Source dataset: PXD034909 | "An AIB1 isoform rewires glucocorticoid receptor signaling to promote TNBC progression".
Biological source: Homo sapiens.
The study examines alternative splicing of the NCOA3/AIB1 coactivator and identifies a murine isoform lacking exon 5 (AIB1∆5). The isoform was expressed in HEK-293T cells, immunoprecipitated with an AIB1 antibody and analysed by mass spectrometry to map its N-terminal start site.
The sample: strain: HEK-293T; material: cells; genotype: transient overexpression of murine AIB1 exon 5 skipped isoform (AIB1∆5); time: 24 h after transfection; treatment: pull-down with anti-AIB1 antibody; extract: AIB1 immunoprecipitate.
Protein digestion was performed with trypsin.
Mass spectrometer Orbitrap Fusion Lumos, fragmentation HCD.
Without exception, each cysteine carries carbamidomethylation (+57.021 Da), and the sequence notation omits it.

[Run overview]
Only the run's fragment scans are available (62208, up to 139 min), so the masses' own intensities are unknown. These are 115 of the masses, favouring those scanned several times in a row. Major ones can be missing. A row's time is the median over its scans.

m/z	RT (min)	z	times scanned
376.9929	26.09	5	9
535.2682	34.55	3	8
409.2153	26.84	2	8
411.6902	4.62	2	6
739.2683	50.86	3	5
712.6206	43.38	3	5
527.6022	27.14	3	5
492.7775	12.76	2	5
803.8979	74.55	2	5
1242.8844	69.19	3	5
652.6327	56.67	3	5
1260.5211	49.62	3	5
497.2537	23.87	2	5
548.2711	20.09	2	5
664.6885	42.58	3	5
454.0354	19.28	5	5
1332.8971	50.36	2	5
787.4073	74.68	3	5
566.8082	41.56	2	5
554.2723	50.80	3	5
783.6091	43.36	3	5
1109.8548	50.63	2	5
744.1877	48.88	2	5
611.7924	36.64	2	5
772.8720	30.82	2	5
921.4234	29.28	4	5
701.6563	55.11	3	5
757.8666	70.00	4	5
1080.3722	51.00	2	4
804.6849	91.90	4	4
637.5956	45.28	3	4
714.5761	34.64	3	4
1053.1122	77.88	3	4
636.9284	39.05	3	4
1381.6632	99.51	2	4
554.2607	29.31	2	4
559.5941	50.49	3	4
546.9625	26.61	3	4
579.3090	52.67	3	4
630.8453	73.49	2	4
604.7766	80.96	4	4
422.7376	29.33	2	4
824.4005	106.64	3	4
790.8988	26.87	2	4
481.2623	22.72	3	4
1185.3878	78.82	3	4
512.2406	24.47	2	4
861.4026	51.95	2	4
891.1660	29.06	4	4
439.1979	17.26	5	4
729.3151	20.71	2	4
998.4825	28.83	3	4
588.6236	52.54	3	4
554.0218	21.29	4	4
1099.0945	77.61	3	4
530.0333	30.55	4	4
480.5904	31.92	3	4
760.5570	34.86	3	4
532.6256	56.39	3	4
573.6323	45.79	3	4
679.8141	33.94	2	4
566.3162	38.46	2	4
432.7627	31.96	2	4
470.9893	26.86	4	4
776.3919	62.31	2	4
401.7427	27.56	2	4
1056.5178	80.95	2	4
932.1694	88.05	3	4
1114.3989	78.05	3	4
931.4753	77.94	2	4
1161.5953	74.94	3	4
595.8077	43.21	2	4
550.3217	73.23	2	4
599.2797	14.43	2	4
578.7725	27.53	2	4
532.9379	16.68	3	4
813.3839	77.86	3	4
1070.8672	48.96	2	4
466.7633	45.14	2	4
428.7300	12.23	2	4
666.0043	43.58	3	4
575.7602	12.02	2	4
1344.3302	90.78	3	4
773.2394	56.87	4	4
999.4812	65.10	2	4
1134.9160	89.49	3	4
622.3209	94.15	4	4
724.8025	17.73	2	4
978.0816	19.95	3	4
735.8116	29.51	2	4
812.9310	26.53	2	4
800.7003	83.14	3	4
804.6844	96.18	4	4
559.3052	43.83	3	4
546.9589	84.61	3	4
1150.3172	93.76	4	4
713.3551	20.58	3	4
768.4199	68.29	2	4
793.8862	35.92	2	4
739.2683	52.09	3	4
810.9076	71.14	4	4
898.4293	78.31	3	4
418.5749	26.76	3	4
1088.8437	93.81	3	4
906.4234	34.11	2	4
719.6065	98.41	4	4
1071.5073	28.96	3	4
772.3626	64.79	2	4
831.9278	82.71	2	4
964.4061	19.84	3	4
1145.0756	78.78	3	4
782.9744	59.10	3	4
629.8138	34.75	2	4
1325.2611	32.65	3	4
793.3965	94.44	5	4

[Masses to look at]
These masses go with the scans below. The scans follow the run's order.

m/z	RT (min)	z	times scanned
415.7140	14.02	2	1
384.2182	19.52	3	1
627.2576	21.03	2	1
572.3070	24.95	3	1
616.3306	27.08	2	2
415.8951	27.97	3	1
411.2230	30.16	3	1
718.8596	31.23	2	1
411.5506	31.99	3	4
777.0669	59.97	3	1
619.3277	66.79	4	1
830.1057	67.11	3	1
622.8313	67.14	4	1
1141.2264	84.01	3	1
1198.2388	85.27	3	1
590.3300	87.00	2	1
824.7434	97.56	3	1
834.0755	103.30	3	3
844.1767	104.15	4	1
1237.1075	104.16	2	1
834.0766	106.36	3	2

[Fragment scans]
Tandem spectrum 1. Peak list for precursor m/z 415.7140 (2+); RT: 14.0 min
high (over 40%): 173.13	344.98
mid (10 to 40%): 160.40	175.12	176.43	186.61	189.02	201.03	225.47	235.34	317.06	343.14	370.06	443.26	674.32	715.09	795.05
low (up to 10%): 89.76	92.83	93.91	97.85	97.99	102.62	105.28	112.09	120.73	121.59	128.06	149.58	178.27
ID: unknown

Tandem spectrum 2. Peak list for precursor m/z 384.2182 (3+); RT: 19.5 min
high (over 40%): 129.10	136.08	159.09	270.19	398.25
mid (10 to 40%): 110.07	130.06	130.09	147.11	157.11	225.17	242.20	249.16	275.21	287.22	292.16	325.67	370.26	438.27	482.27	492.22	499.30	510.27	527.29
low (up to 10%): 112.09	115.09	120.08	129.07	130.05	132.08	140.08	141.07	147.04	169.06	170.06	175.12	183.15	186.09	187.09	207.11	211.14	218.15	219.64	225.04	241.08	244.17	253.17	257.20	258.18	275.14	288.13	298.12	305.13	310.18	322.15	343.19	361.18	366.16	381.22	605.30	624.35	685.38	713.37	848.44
ID: RLQEWYKK
Est. probability: 99%
Peak assignments: [(129.10, "y1-H2O"), (159.09, "immonium W"), (136.08, "immonium Y"), (270.19, "b2"), (398.25, "b3"), (527.29, "b4"), (499.30, "a4"), (275.21, "y2"), (147.11, "y1"), (130.09, "y1-NH3"), (438.27, "y3"), (292.16, "internal YK"), (242.20, "a2"), (510.27, "b4-NH3"), (370.26, "a3"), (381.22, "b3-NH3"), (253.17, "b2-NH3"), (624.35, "y4"), (685.38, "a5"), (257.20, "y2-H2O"), (713.37, "b5"), (112.09, "immonium R-NH3"), (258.18, "y2-NH3"), (219.64, "y3 2+")]

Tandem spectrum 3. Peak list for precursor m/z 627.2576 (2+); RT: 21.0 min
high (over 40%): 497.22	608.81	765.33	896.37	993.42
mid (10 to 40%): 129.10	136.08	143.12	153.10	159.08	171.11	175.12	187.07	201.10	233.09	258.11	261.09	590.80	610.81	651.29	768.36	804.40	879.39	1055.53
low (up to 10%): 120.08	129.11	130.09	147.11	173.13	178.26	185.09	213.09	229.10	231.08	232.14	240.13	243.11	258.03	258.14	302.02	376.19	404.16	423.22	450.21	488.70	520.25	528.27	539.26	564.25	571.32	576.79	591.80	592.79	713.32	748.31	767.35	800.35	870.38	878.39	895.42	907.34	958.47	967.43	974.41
ID: MEPMNSNSMGR
Est. probability: 99%
Peak assignments: [(993.42, "y9"), (765.33, "y7"), (896.37, "y8"), (497.22, "y9 2+"), (233.09, "a2"), (201.10, "internal PM-CO"), (651.29, "y6"), (261.09, "b2"), (175.12, "y1"), (564.25, "y5"), (748.31, "y7-NH3"), (229.10, "internal PM"), (232.14, "y2"), (488.70, "y9-NH3 2+"), (450.21, "y4")]

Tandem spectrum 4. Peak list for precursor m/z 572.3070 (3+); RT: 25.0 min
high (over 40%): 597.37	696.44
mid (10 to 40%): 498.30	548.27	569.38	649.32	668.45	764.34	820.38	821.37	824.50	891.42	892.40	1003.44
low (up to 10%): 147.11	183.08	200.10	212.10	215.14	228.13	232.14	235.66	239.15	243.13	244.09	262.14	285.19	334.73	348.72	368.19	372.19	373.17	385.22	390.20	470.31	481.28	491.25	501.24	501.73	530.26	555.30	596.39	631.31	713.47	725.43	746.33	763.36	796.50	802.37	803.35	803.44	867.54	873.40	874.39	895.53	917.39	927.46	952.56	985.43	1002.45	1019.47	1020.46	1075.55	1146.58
ID: no confident match

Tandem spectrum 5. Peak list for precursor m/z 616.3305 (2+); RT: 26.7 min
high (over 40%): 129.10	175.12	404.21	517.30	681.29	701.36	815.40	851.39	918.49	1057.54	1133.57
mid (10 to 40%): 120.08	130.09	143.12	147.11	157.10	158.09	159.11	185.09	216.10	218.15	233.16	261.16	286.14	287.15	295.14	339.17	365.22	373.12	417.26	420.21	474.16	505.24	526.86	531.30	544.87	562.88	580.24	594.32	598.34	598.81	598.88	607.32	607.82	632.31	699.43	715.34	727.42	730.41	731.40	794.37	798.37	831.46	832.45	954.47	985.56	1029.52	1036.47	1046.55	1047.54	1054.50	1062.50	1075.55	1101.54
ID: LFRNPVTNDR
Est. probability: 99%
Peak assignments: [(175.12, "y1"), (701.36, "y6"), (1057.54, "b9"), (815.40, "y7"), (954.47, "y8-NH3"), (607.82, "precursor-NH3 2+"), (727.42, "b6"), (233.16, "a2"), (531.30, "b4"), (417.26, "b3"), (1101.54, "y9-NH3"), (120.08, "immonium F"), (505.24, "y4"), (699.43, "a6"), (607.32, "precursor-H2O 2+"), (798.37, "y7-NH3"), (261.16, "b2"), (158.09, "y1-NH3")]
Probable second peptide in the scan: KLPCDTPGQGLTCSGEK/3 at m/z 616.63, with y1 147.11, y4 420.21, y5 580.24, y6 681.29, b6 715.34, y7 794.37, y8 851.39, y10 1036.47, b10 1054.50

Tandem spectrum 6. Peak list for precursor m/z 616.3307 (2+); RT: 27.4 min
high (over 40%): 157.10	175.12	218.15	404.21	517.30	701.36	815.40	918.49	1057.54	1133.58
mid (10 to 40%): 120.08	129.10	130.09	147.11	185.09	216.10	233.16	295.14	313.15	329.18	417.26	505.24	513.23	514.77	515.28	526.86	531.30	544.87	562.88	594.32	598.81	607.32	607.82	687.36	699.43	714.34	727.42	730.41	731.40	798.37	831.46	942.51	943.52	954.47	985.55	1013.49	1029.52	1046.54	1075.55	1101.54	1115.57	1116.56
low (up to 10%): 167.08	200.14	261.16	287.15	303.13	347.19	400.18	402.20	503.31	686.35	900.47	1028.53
The same precursor as scan 5. Shared peaks include that scan's b3, b4, b6, b9, y1, y4, y6 and y7.
ID: LFRNPVTNDR
Est. probability: 99%
Peak assignments: [(1057.54, "b9"), (701.36, "y6"), (175.12, "y1"), (815.40, "y7"), (954.47, "y8-NH3"), (607.82, "precursor-NH3 2+"), (531.30, "b4"), (233.16, "a2"), (417.26, "b3"), (727.42, "b6"), (607.32, "precursor-H2O 2+"), (1101.54, "y9-NH3"), (505.24, "y4"), (515.28, "internal FRNP"), (943.52, "b8 13C"), (699.43, "a6"), (120.08, "immonium F"), (798.37, "y7-NH3"), (942.51, "b8"), (503.31, "a4"), (261.16, "b2")]

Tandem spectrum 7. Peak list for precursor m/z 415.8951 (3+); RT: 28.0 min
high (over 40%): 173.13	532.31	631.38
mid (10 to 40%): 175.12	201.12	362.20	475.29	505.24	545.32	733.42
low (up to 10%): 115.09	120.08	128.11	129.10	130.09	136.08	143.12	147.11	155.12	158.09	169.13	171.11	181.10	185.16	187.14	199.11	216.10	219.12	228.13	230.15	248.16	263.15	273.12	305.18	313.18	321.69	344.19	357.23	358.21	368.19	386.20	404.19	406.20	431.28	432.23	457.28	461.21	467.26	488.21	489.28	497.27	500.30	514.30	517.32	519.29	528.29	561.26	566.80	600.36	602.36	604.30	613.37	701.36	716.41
Compared with scan 6, the neutral mass is about 14.02 Da heavier. The peaks in common include that scan's y1, y4 and y6. Shifted by that mass: that scan's b3 to 431.28, b4 to 545.32.
ID: LFR(me)NPVTNDR
Est. probability: 85%
Lower-ranked matches: none of these (confidence 15%)
Peak assignments: [(505.24, "y4"), (545.32, "b4"), (175.12, "y1"), (517.32, "a4"), (120.08, "immonium F"), (313.18, "b5-NH3 2+"), (528.29, "b4-NH3"), (404.19, "y3"), (158.09, "y1-NH3"), (566.80, "y9 2+"), (431.28, "b3"), (273.12, "y2-NH3"), (432.23, "internal FR(me)N"), (321.69, "b5 2+"), (488.21, "y4-NH3"), (604.30, "y5"), (701.36, "y6")]

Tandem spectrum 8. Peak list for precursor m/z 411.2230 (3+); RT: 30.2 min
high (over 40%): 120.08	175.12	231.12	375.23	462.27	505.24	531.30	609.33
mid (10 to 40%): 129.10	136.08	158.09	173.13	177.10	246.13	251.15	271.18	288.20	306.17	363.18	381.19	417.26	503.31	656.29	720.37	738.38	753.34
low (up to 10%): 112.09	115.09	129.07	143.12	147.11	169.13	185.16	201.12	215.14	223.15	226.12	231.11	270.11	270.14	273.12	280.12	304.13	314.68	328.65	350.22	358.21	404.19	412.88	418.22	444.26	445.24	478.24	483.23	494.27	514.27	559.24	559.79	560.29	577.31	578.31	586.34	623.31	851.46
The same neutral mass as scan 6, at another charge, but 3 min later. Recurring here: scan 6's b3, b4, y1 and y4.
ID: LFRNPVTNDR
Est. probability: 98%
Peak assignments: [(120.08, "immonium F"), (175.12, "y1"), (505.24, "y4"), (531.30, "b4"), (158.09, "y1-NH3"), (503.31, "a4"), (306.17, "b5-NH3 2+"), (417.26, "b3"), (112.09, "immonium R-NH3"), (560.29, "y9 2+ 13C"), (418.22, "internal FRN"), (559.79, "y9 2+"), (314.68, "b5 2+"), (404.19, "y3"), (273.12, "y2-NH3")]
Probable second peptide in the scan: DKHLEFSSLR/3 at m/z 411.22, with y2 288.20, y3 375.23, b3 381.19, y4 462.27, b4 494.27, y5 609.33, b5 623.31, y6 738.38, y7 851.46

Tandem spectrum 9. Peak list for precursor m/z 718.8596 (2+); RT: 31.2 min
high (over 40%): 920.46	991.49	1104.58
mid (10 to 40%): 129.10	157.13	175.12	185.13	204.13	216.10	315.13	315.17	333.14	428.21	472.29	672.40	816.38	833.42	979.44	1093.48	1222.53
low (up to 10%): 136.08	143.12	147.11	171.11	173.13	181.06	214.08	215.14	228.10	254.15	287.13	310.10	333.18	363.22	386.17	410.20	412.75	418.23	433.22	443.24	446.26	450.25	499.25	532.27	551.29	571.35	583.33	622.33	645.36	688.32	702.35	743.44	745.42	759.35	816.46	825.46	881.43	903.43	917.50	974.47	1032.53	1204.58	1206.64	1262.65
ID: SSGTLASNPATFQR
Est. probability: 99%
Peak assignments: [(991.49, "y9"), (920.46, "y8"), (1104.58, "y10"), (833.42, "y7"), (315.13, "b4-H2O"), (175.12, "y1"), (428.21, "b5-H2O"), (333.14, "b4"), (157.13, "internal LA-CO"), (185.13, "internal LA"), (551.29, "y4"), (974.47, "y9-NH3"), (450.25, "y3"), (622.33, "y5"), (214.08, "b3-H2O"), (499.25, "b6-H2O"), (215.14, "internal TL"), (702.35, "y6-NH3"), (433.22, "y3-NH3"), (903.43, "y8-NH3"), (1262.65, "y12")]

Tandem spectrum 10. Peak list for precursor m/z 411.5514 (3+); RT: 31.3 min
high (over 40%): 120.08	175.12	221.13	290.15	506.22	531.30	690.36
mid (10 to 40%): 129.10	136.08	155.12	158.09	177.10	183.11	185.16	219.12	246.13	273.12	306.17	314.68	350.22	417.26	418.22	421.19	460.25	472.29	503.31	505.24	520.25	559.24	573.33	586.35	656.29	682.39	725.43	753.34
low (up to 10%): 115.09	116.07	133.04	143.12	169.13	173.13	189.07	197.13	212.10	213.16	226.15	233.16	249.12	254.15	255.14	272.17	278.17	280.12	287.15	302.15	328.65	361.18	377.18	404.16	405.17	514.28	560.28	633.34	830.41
Against scan 8, this peptide measures about 0.99 Da heavier. Shared peaks include that scan's b3, b4, b5 2+ and y1. Shifted by that mass, divided by the ion's charge: that scan's y3 to 405.17, y4 to 506.22, y9 2+ to 560.28.
ID: LFRNPVTN(deam)DR
Est. probability: 99%
Peak assignments: [(531.30, "b4"), (290.15, "y2"), (175.12, "y1"), (120.08, "immonium F"), (506.22, "y4"), (306.17, "b5-NH3 2+"), (417.26, "b3"), (503.31, "a4"), (273.12, "y2-NH3"), (158.09, "y1-NH3"), (314.68, "b5 2+"), (418.22, "internal FRN"), (233.16, "a2"), (514.28, "b4-NH3"), (197.13, "internal PV"), (169.13, "internal PV-CO"), (212.10, "internal NP"), (560.28, "y9 2+"), (405.17, "y3")]

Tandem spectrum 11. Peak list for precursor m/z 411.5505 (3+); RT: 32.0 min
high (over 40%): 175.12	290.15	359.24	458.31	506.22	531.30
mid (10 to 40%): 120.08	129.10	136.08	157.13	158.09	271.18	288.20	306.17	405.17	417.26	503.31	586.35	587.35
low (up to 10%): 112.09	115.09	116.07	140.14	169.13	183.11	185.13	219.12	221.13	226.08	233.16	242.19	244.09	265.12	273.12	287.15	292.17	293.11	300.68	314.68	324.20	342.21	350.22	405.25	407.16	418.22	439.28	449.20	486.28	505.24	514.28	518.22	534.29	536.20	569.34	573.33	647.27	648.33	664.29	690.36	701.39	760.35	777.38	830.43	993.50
The same precursor as scan 10. The peaks in common include that scan's b3, b4, b5 2+, y1, y2, y3 and y4.
ID: LFRNPVTN(deam)DR
Est. probability: 99%
Peak assignments: [(531.30, "b4"), (175.12, "y1"), (290.15, "y2"), (506.22, "y4"), (120.08, "immonium F"), (306.17, "b5-NH3 2+"), (417.26, "b3"), (503.31, "a4"), (158.09, "y1-NH3"), (405.17, "y3"), (314.68, "b5 2+"), (418.22, "internal FRN"), (273.12, "y2-NH3"), (514.28, "b4-NH3"), (233.16, "a2"), (112.09, "immonium R-NH3")]

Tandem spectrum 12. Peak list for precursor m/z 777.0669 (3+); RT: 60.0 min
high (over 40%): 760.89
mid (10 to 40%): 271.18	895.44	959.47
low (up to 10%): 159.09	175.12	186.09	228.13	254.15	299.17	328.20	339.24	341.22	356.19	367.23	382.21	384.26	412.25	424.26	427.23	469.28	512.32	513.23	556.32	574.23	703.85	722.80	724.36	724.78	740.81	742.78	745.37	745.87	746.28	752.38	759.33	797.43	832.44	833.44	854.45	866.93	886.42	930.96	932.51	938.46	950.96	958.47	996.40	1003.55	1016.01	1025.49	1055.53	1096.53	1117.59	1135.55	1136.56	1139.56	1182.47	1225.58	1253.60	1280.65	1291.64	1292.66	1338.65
ID: AGGLLGAGPDPR(me)GGGPMGPGSGPNLR
Est. probability: 85%
Lower-ranked matches: none of these (confidence 15%)
Peak assignments: [(760.89, "y16 2+"), (959.47, "y21 2+"), (271.18, "y2-NH3"), (895.44, "y19 2+"), (1016.01, "y22 2+"), (299.17, "b4"), (930.96, "y20 2+"), (186.09, "b3"), (384.26, "a5"), (752.38, "y16-NH3 2+"), (1253.60, "y14"), (797.43, "y8"), (854.45, "y9"), (866.93, "y18 2+"), (950.96, "y21-NH3 2+"), (228.13, "internal NL"), (175.12, "y1"), (412.25, "b5"), (703.85, "y15-NH3 2+"), (341.22, "internal GGLL"), (469.28, "b6"), (382.21, "internal GPNL"), (1139.56, "y12"), (556.32, "y5")]

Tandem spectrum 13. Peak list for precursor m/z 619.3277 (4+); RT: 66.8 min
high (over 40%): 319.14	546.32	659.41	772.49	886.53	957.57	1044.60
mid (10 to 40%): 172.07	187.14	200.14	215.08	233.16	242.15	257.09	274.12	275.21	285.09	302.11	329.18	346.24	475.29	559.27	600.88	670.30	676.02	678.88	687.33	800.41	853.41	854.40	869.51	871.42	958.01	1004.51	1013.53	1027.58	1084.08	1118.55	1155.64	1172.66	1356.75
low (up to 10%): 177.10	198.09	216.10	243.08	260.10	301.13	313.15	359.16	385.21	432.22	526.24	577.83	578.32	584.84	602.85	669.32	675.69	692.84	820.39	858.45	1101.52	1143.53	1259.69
ID: NGFIQSLKDDPSQSANLLAEAKK
Est. probability: 99%
Peak assignments: [(546.32, "y5"), (659.41, "y6"), (1044.60, "y10"), (886.53, "y8"), (319.14, "b3"), (957.57, "y9"), (772.49, "y7"), (346.24, "y3"), (475.29, "y4"), (172.07, "b2"), (1356.75, "y13"), (200.14, "internal AK"), (678.88, "y13 2+"), (958.01, "y18 2+"), (242.15, "internal IQ"), (275.21, "y2"), (1027.58, "y10-NH3"), (1013.53, "y19-NH3 2+"), (1118.55, "b10"), (1155.64, "y11-NH3"), (1172.66, "y11"), (302.11, "b3-NH3"), (329.18, "internal IQS"), (869.51, "y8-NH3"), (1259.69, "y12"), (359.16, "internal KDD"), (578.32, "y11-NH3 2+"), (216.10, "internal QS"), (313.15, "internal PSQ"), (198.09, "internal QS-H2O"), (1101.52, "b10-NH3"), (301.13, "b3-H2O"), (385.21, "internal LAEA"), (432.22, "b4"), (577.83, "y11-H2O 2+")]

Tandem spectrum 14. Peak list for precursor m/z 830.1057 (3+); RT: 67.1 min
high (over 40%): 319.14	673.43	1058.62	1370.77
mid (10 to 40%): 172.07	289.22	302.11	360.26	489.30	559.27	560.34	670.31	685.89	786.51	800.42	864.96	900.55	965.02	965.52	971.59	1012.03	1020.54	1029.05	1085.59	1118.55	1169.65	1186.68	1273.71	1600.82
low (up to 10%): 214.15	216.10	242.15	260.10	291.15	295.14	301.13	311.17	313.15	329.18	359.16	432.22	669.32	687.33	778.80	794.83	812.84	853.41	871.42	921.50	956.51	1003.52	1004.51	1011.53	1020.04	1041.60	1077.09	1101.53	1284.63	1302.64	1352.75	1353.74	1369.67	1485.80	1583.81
Compared with scan 13, this peptide measures about 14.01 Da heavier. Recurring here: scan 13's b2, b3, b4 and b10. Shifted by that mass: scan 13's y2 to 289.22, y3 to 360.26, y4 to 489.30, y5 to 560.34, y6 to 673.43.
ID: NGFIQSLKDDPSQSANLLAEAK(me)K
Est. probability: 80%
Lower-ranked matches: NGFIQSLKDDPSQSANLLAEAKK(me) (confidence 10%)
Same sequence; the site is what is uncertain.
Peak assignments, assuming the first: [(319.14, "b3"), (1370.77, "y13"), (1058.62, "y10"), (673.43, "y6"), (900.55, "y8"), (560.34, "y5"), (1118.55, "b10"), (971.59, "y9"), (1020.54, "y19-NH3 2+"), (1085.59, "y20 2+"), (360.26, "y3"), (172.07, "b2"), (965.52, "y18 2+ 13C"), (786.51, "y7"), (965.02, "y18 2+"), (1029.05, "y19 2+"), (1273.71, "y12"), (864.96, "y16 2+"), (1600.82, "y15"), (302.11, "b3-NH3"), (685.89, "y13 2+"), (1186.68, "y11"), (489.30, "y4"), (1169.65, "y11-NH3"), (289.22, "y2"), (1485.80, "y14"), (432.22, "b4"), (1020.04, "y19-H2O 2+"), (1353.74, "y13-NH3"), (1101.53, "b10-NH3"), (1302.64, "b12"), (359.16, "internal KDD"), (291.15, "a3"), (956.51, "y18-NH3 2+"), (214.15, "internal AK(me)"), (242.15, "internal IQ"), (313.15, "internal PSQ"), (1284.63, "b12-H2O"), (301.13, "b3-H2O"), (1003.52, "b9"), (921.50, "y17 2+"), (1041.60, "y10-NH3"), (329.18, "internal IQS"), (216.10, "internal QS"), (1352.75, "y13-H2O"), (311.17, "internal IQS-H2O"), (1583.81, "y15-NH3"), (295.14, "internal PSQ-H2O")]

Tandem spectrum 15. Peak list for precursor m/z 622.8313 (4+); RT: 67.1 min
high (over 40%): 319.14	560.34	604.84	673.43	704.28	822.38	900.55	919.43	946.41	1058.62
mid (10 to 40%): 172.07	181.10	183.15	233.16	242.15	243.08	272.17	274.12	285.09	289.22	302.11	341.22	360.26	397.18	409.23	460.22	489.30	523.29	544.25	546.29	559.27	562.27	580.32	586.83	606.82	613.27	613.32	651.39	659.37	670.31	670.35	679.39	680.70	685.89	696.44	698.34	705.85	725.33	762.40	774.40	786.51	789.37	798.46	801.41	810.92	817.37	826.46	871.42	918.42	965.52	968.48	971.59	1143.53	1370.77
Relative to scan 13, this peptide measures about 14.01 Da heavier. The peaks in common include that scan's b2 and b3. Moved by the same mass: that scan's y2 to 289.22, y3 to 360.26, y4 to 489.30, y5 to 560.34, y6 to 673.43.
ID: NGFIQSLKDDPSQSANLLAEAK(me)K
Est. probability: 80%
Lower-ranked matches: NGFIQSLKDDPSQSANLLAEAKK(me) (confidence 10%)
Same sequence; the site is what is uncertain.
Peak assignments, assuming the first: [(560.34, "y5"), (673.43, "y6"), (900.55, "y8"), (319.14, "b3"), (1058.62, "y10"), (360.26, "y3"), (786.51, "y7"), (971.59, "y9"), (489.30, "y4"), (172.07, "b2"), (685.89, "y13 2+"), (341.22, "internal NLL"), (1370.77, "y13"), (289.22, "y2"), (302.11, "b3-NH3")]

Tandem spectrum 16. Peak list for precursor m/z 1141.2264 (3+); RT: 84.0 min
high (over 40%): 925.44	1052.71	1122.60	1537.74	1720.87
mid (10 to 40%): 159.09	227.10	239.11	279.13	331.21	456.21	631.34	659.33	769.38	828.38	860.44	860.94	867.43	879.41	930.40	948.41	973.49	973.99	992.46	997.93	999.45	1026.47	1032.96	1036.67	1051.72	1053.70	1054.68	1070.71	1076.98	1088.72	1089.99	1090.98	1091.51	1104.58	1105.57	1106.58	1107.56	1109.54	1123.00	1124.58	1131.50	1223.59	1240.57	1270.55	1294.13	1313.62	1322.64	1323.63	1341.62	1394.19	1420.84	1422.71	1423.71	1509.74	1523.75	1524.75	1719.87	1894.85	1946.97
ID: QSSGLYSLSSVVSVTSSSQPVTCNVAHPATNTK(fo)
Est. probability: 40%
Lower-ranked matches: none of these (confidence 60%)
Peak assignments: [(1537.74, "y14"), (1341.62, "y12"), (659.33, "y6"), (456.21, "b5-NH3"), (1240.57, "y11"), (867.43, "y8"), (1109.54, "b11"), (769.38, "y14 2+"), (992.46, "b10-H2O")]

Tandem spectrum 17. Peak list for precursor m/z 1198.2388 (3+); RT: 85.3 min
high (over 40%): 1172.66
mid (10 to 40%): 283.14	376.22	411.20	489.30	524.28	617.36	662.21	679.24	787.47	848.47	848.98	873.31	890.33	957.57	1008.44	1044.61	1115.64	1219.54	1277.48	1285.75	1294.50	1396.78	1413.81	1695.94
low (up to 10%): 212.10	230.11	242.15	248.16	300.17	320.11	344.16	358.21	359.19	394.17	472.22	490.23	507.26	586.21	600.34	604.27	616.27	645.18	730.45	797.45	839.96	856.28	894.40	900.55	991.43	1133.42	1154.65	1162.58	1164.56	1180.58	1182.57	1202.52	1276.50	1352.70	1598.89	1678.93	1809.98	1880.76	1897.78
ID: MGMMNNPNPYGSPYTQNPGQQIGASGLGLQIQTK
Est. probability: 99%
Peak assignments: [(1172.66, "y12"), (1695.94, "y17"), (1044.61, "y10"), (1285.75, "y13"), (787.47, "y7"), (957.57, "y9"), (848.98, "y17 2+ 13C"), (411.20, "internal PGQQ"), (489.30, "y4"), (662.21, "b6-NH3"), (848.47, "y17 2+"), (1115.64, "y11"), (617.36, "y5"), (283.14, "internal PGQ"), (1413.81, "y14"), (1294.50, "b12"), (679.24, "b6"), (1396.78, "y14-NH3"), (890.33, "b8"), (376.22, "y3"), (1277.48, "b12-NH3"), (873.31, "b8-NH3"), (524.28, "internal PGQQI"), (1133.42, "b10-NH3"), (358.21, "y3-H2O"), (604.27, "internal PYTQN"), (359.19, "y3-NH3"), (1897.78, "b17"), (212.10, "internal NP"), (248.16, "y2"), (1678.93, "y17-NH3"), (1598.89, "y16"), (600.34, "y5-NH3"), (900.55, "y8"), (1809.98, "y18"), (1276.50, "b12-H2O"), (730.45, "y6"), (1154.65, "y12-H2O"), (320.11, "b3"), (616.27, "internal PNPYGS"), (344.16, "internal TQN"), (839.96, "y17-NH3 2+"), (242.15, "internal QI"), (230.11, "internal TQ"), (490.23, "internal PYTQ"), (472.22, "internal PNPY")]

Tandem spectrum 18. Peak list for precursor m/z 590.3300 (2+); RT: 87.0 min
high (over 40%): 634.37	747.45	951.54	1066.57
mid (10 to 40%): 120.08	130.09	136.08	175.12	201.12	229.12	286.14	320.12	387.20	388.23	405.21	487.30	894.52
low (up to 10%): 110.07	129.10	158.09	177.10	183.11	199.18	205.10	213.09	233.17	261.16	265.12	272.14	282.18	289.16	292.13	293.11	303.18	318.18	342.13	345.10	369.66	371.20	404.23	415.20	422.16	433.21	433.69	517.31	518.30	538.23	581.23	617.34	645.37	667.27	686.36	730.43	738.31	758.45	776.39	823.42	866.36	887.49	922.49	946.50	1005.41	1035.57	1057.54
ID: LDGFLFVVNR
Est. probability: 99%
Peak assignments: [(634.37, "y5"), (747.45, "y6"), (951.54, "y8"), (1066.57, "y9"), (487.30, "y4"), (286.14, "b3"), (229.12, "b2"), (120.08, "immonium F"), (388.23, "y3"), (405.21, "a4"), (320.12, "internal DGF"), (201.12, "a2"), (894.52, "y7"), (175.12, "y1"), (433.21, "b4"), (177.10, "internal GF-CO"), (289.16, "y2"), (272.14, "y2-NH3"), (318.18, "internal GFL"), (261.16, "internal FL"), (371.20, "y3-NH3"), (205.10, "internal GF"), (233.17, "internal FL-CO"), (415.20, "b4-H2O"), (158.09, "y1-NH3"), (617.34, "y5-NH3"), (730.43, "y6-NH3")]

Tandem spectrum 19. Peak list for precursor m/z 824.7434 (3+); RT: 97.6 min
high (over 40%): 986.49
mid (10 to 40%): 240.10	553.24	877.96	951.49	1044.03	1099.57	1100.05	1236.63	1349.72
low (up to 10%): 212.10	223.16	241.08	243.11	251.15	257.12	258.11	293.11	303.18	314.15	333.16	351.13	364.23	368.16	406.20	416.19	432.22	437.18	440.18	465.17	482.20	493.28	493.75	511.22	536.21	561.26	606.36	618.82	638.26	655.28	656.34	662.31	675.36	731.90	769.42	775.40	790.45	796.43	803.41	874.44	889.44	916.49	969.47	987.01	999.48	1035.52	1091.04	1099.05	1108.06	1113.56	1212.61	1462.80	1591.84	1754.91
ID: EQQNAFYEILHLPNLTEEQR
Est. probability: 99%
Peak assignments: [(986.49, "y8"), (1099.57, "y9"), (1236.63, "y10"), (951.49, "y15 2+"), (240.10, "b2-H2O"), (1349.72, "y11"), (553.24, "b5-H2O"), (877.96, "y14 2+"), (1044.03, "y17 2+"), (987.01, "y16 2+"), (368.16, "b3-H2O"), (251.15, "internal LH"), (482.20, "b4-H2O"), (258.11, "b2"), (303.18, "y2"), (364.23, "internal ILH"), (662.31, "y5"), (796.43, "y13 2+"), (618.82, "y10 2+"), (243.11, "internal QN"), (1462.80, "y12"), (212.10, "internal PN"), (1108.06, "y18 2+"), (889.44, "y7"), (440.18, "internal FYE"), (775.40, "y6"), (731.90, "y12 2+"), (293.11, "internal YE"), (969.47, "y8-NH3"), (406.20, "internal YEI"), (675.36, "y11 2+"), (1099.05, "y18-H2O 2+"), (432.22, "y3"), (241.08, "b2-NH3"), (1591.84, "y13"), (493.28, "internal EILH"), (1035.52, "y17-NH3 2+"), (223.16, "internal LH-CO"), (561.26, "y4"), (257.12, "internal QQ"), (333.16, "internal NAF"), (493.75, "y8 2+"), (511.22, "internal AFYE"), (1754.91, "y14"), (314.15, "internal QNA")]

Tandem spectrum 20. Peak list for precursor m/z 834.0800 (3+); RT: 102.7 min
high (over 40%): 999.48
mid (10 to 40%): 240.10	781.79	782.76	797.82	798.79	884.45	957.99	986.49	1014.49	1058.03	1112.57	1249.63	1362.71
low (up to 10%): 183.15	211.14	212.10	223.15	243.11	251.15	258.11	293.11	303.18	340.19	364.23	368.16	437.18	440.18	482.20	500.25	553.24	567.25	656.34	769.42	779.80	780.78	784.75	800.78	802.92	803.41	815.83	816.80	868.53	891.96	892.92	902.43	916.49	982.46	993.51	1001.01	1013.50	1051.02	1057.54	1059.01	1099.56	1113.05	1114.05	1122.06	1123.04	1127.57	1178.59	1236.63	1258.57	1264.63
ID: EQQNAFYEILHLPNLT(fo)EEQR
Est. probability: 35%
Lower-ranked matches: none of these (confidence 65%)
Peak assignments: [(1014.49, "y8"), (240.10, "b2-H2O"), (1058.03, "y17 2+"), (553.24, "b5-H2O"), (368.16, "b3-H2O"), (258.11, "b2"), (1122.06, "y18 2+"), (1264.63, "y10"), (303.18, "y2"), (1127.57, "y9"), (482.20, "b4-H2O"), (1113.05, "y18-H2O 2+"), (891.96, "y14 2+"), (1001.01, "y16 2+")]

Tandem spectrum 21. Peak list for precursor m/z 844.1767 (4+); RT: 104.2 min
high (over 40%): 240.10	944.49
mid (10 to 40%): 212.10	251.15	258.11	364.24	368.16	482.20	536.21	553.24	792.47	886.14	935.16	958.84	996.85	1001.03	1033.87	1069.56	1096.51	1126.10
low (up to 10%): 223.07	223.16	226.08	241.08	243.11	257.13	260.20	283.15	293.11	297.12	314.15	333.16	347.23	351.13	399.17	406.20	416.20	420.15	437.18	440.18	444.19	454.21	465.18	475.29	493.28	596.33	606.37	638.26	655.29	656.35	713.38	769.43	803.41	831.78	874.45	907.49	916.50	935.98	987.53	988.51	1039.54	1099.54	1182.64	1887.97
ID: EQQNAFYEILHLPNLNEEQRN(deam)GFIQSLK
Est. probability: 98%
Peak assignments: [(944.49, "y16 2+"), (240.10, "b2-H2O"), (553.24, "b5-H2O"), (1001.03, "y17 2+"), (792.47, "y7"), (1069.56, "y18 2+"), (935.16, "y23 3+"), (368.16, "b3-H2O"), (886.14, "y22 3+"), (251.15, "internal LH"), (1126.10, "y19 2+"), (258.11, "b2"), (482.20, "b4-H2O"), (958.84, "y24 3+"), (996.85, "y25 3+"), (212.10, "internal PN"), (364.24, "internal ILH"), (347.23, "y3"), (243.11, "internal QN"), (293.11, "internal YE"), (440.18, "internal FYE"), (223.16, "internal LH-CO"), (831.78, "y21 3+"), (406.20, "internal YEI"), (241.08, "b2-NH3"), (935.98, "y16-NH3 2+"), (713.38, "y18 3+"), (314.15, "internal QNA"), (1039.54, "y26 3+"), (1887.97, "y16"), (475.29, "y4"), (260.20, "y2"), (257.13, "internal QQ"), (907.49, "y8"), (333.16, "internal NAF"), (596.33, "y10 2+"), (1182.64, "y20 2+"), (493.28, "internal EILH")]

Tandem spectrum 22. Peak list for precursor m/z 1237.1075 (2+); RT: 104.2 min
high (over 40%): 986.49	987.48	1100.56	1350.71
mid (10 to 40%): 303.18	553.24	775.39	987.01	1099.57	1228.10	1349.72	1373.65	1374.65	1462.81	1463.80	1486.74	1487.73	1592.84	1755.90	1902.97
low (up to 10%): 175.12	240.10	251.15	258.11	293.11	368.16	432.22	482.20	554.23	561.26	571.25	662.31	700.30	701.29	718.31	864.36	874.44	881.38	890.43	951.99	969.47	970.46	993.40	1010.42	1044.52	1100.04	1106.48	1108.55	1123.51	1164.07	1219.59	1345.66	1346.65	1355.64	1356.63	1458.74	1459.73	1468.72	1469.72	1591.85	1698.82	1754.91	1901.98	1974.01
Relative to scan 19, the neutral mass is about 0.99 Da heavier. The peaks in common include scan 19's b2, y2, y3, y4, y5 and y6. Moved by the same mass: scan 19's y7 to 890.43, y8 to 987.48, y9 to 1100.56, y11 to 1350.71, y12 to 1463.80.
ID: EQQNAFYEILHLPN(deam)LTEEQR
Est. probability: 99%
Peak assignments: [(987.48, "y8"), (1100.56, "y9"), (1350.71, "y11"), (1487.73, "b12 13C"), (1228.10, "precursor-H2O 2+"), (1755.90, "y14"), (553.24, "b5-H2O"), (1374.65, "b11 13C"), (775.39, "y6"), (1463.80, "y12"), (1592.84, "y13"), (1486.74, "b12"), (1373.65, "b11"), (1902.97, "y15"), (303.18, "y2"), (1219.59, "y10-H2O"), (1469.72, "b12-NH3"), (240.10, "b2-H2O"), (432.22, "y3"), (571.25, "b5"), (1356.63, "b11-NH3"), (993.40, "b8-NH3"), (700.30, "b6-H2O"), (1123.51, "b9"), (1346.65, "a11 13C"), (662.31, "y5"), (1459.73, "a12 13C"), (701.29, "b6-NH3"), (1044.52, "y17 2+"), (1010.42, "b8"), (368.16, "b3-H2O"), (1345.66, "a11"), (1974.01, "y16"), (175.12, "y1"), (482.20, "b4-H2O"), (1106.48, "b9-NH3"), (951.99, "y15 2+"), (1100.04, "y18-NH3 2+"), (969.47, "y8-H2O"), (1108.55, "y18 2+"), (1468.72, "b12-H2O"), (258.11, "b2"), (864.36, "b7-NH3"), (890.43, "y7"), (1458.74, "a12"), (1164.07, "y19-NH3 2+"), (1355.64, "b11-H2O"), (970.46, "y8-NH3"), (561.26, "y4"), (718.31, "b6"), (1698.82, "b14"), (881.38, "b7"), (251.15, "internal LH"), (293.11, "internal YE")]

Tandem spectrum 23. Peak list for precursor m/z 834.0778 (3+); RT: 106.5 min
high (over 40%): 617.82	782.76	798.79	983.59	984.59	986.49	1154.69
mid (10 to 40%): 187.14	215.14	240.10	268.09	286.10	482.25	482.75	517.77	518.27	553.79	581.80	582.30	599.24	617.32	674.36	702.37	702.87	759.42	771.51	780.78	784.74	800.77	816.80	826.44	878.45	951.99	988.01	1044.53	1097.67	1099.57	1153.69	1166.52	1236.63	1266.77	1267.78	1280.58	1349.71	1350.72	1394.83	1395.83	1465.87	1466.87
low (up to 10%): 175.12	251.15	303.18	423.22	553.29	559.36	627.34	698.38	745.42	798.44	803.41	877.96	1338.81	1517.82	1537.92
ID: (fo)-EQQNAFYEILHLPNLTEEQR
Est. probability: 35%
Lower-ranked matches: none of these (confidence 65%)
Peak assignments: [(986.49, "y8"), (1099.57, "y9"), (1236.63, "y10"), (268.09, "b2-H2O"), (1350.72, "y11 13C"), (1349.71, "y11"), (599.24, "b5"), (286.10, "b2"), (877.96, "y14 2+"), (175.12, "y1"), (303.18, "y2")]

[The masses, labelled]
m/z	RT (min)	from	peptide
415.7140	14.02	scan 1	unassigned
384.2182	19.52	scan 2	RLQEWYKK
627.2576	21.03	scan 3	MEPMNSNSMGR
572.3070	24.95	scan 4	unassigned
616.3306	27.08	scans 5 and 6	LFRNPVTNDR
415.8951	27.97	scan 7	LFR(me)NPVTNDR
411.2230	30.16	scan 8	LFRNPVTNDR
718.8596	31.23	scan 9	SSGTLASNPATFQR
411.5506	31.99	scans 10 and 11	LFRNPVTN(deam)DR
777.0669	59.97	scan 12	AGGLLGAGPDPR(me)GGGPMGPGSGPNLR
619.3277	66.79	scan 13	NGFIQSLKDDPSQSANLLAEAKK
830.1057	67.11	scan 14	NGFIQSLKDDPSQSANLLAEAK(me)K (site uncertain)
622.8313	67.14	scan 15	NGFIQSLKDDPSQSANLLAEAK(me)K (site uncertain)
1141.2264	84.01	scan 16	QSSGLYSLSSVVSVTSSSQPVTCNVAHPATNTK(fo) (only a guess)
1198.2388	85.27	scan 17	MGMMNNPNPYGSPYTQNPGQQIGASGLGLQIQTK
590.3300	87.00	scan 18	LDGFLFVVNR
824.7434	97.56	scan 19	EQQNAFYEILHLPNLTEEQR
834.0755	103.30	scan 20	EQQNAFYEILHLPNLT(fo)EEQR (only a guess)
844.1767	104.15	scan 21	EQQNAFYEILHLPNLNEEQRN(deam)GFIQSLK
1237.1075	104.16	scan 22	EQQNAFYEILHLPN(deam)LTEEQR
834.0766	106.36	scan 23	(fo)-EQQNAFYEILHLPNLTEEQR (only a guess)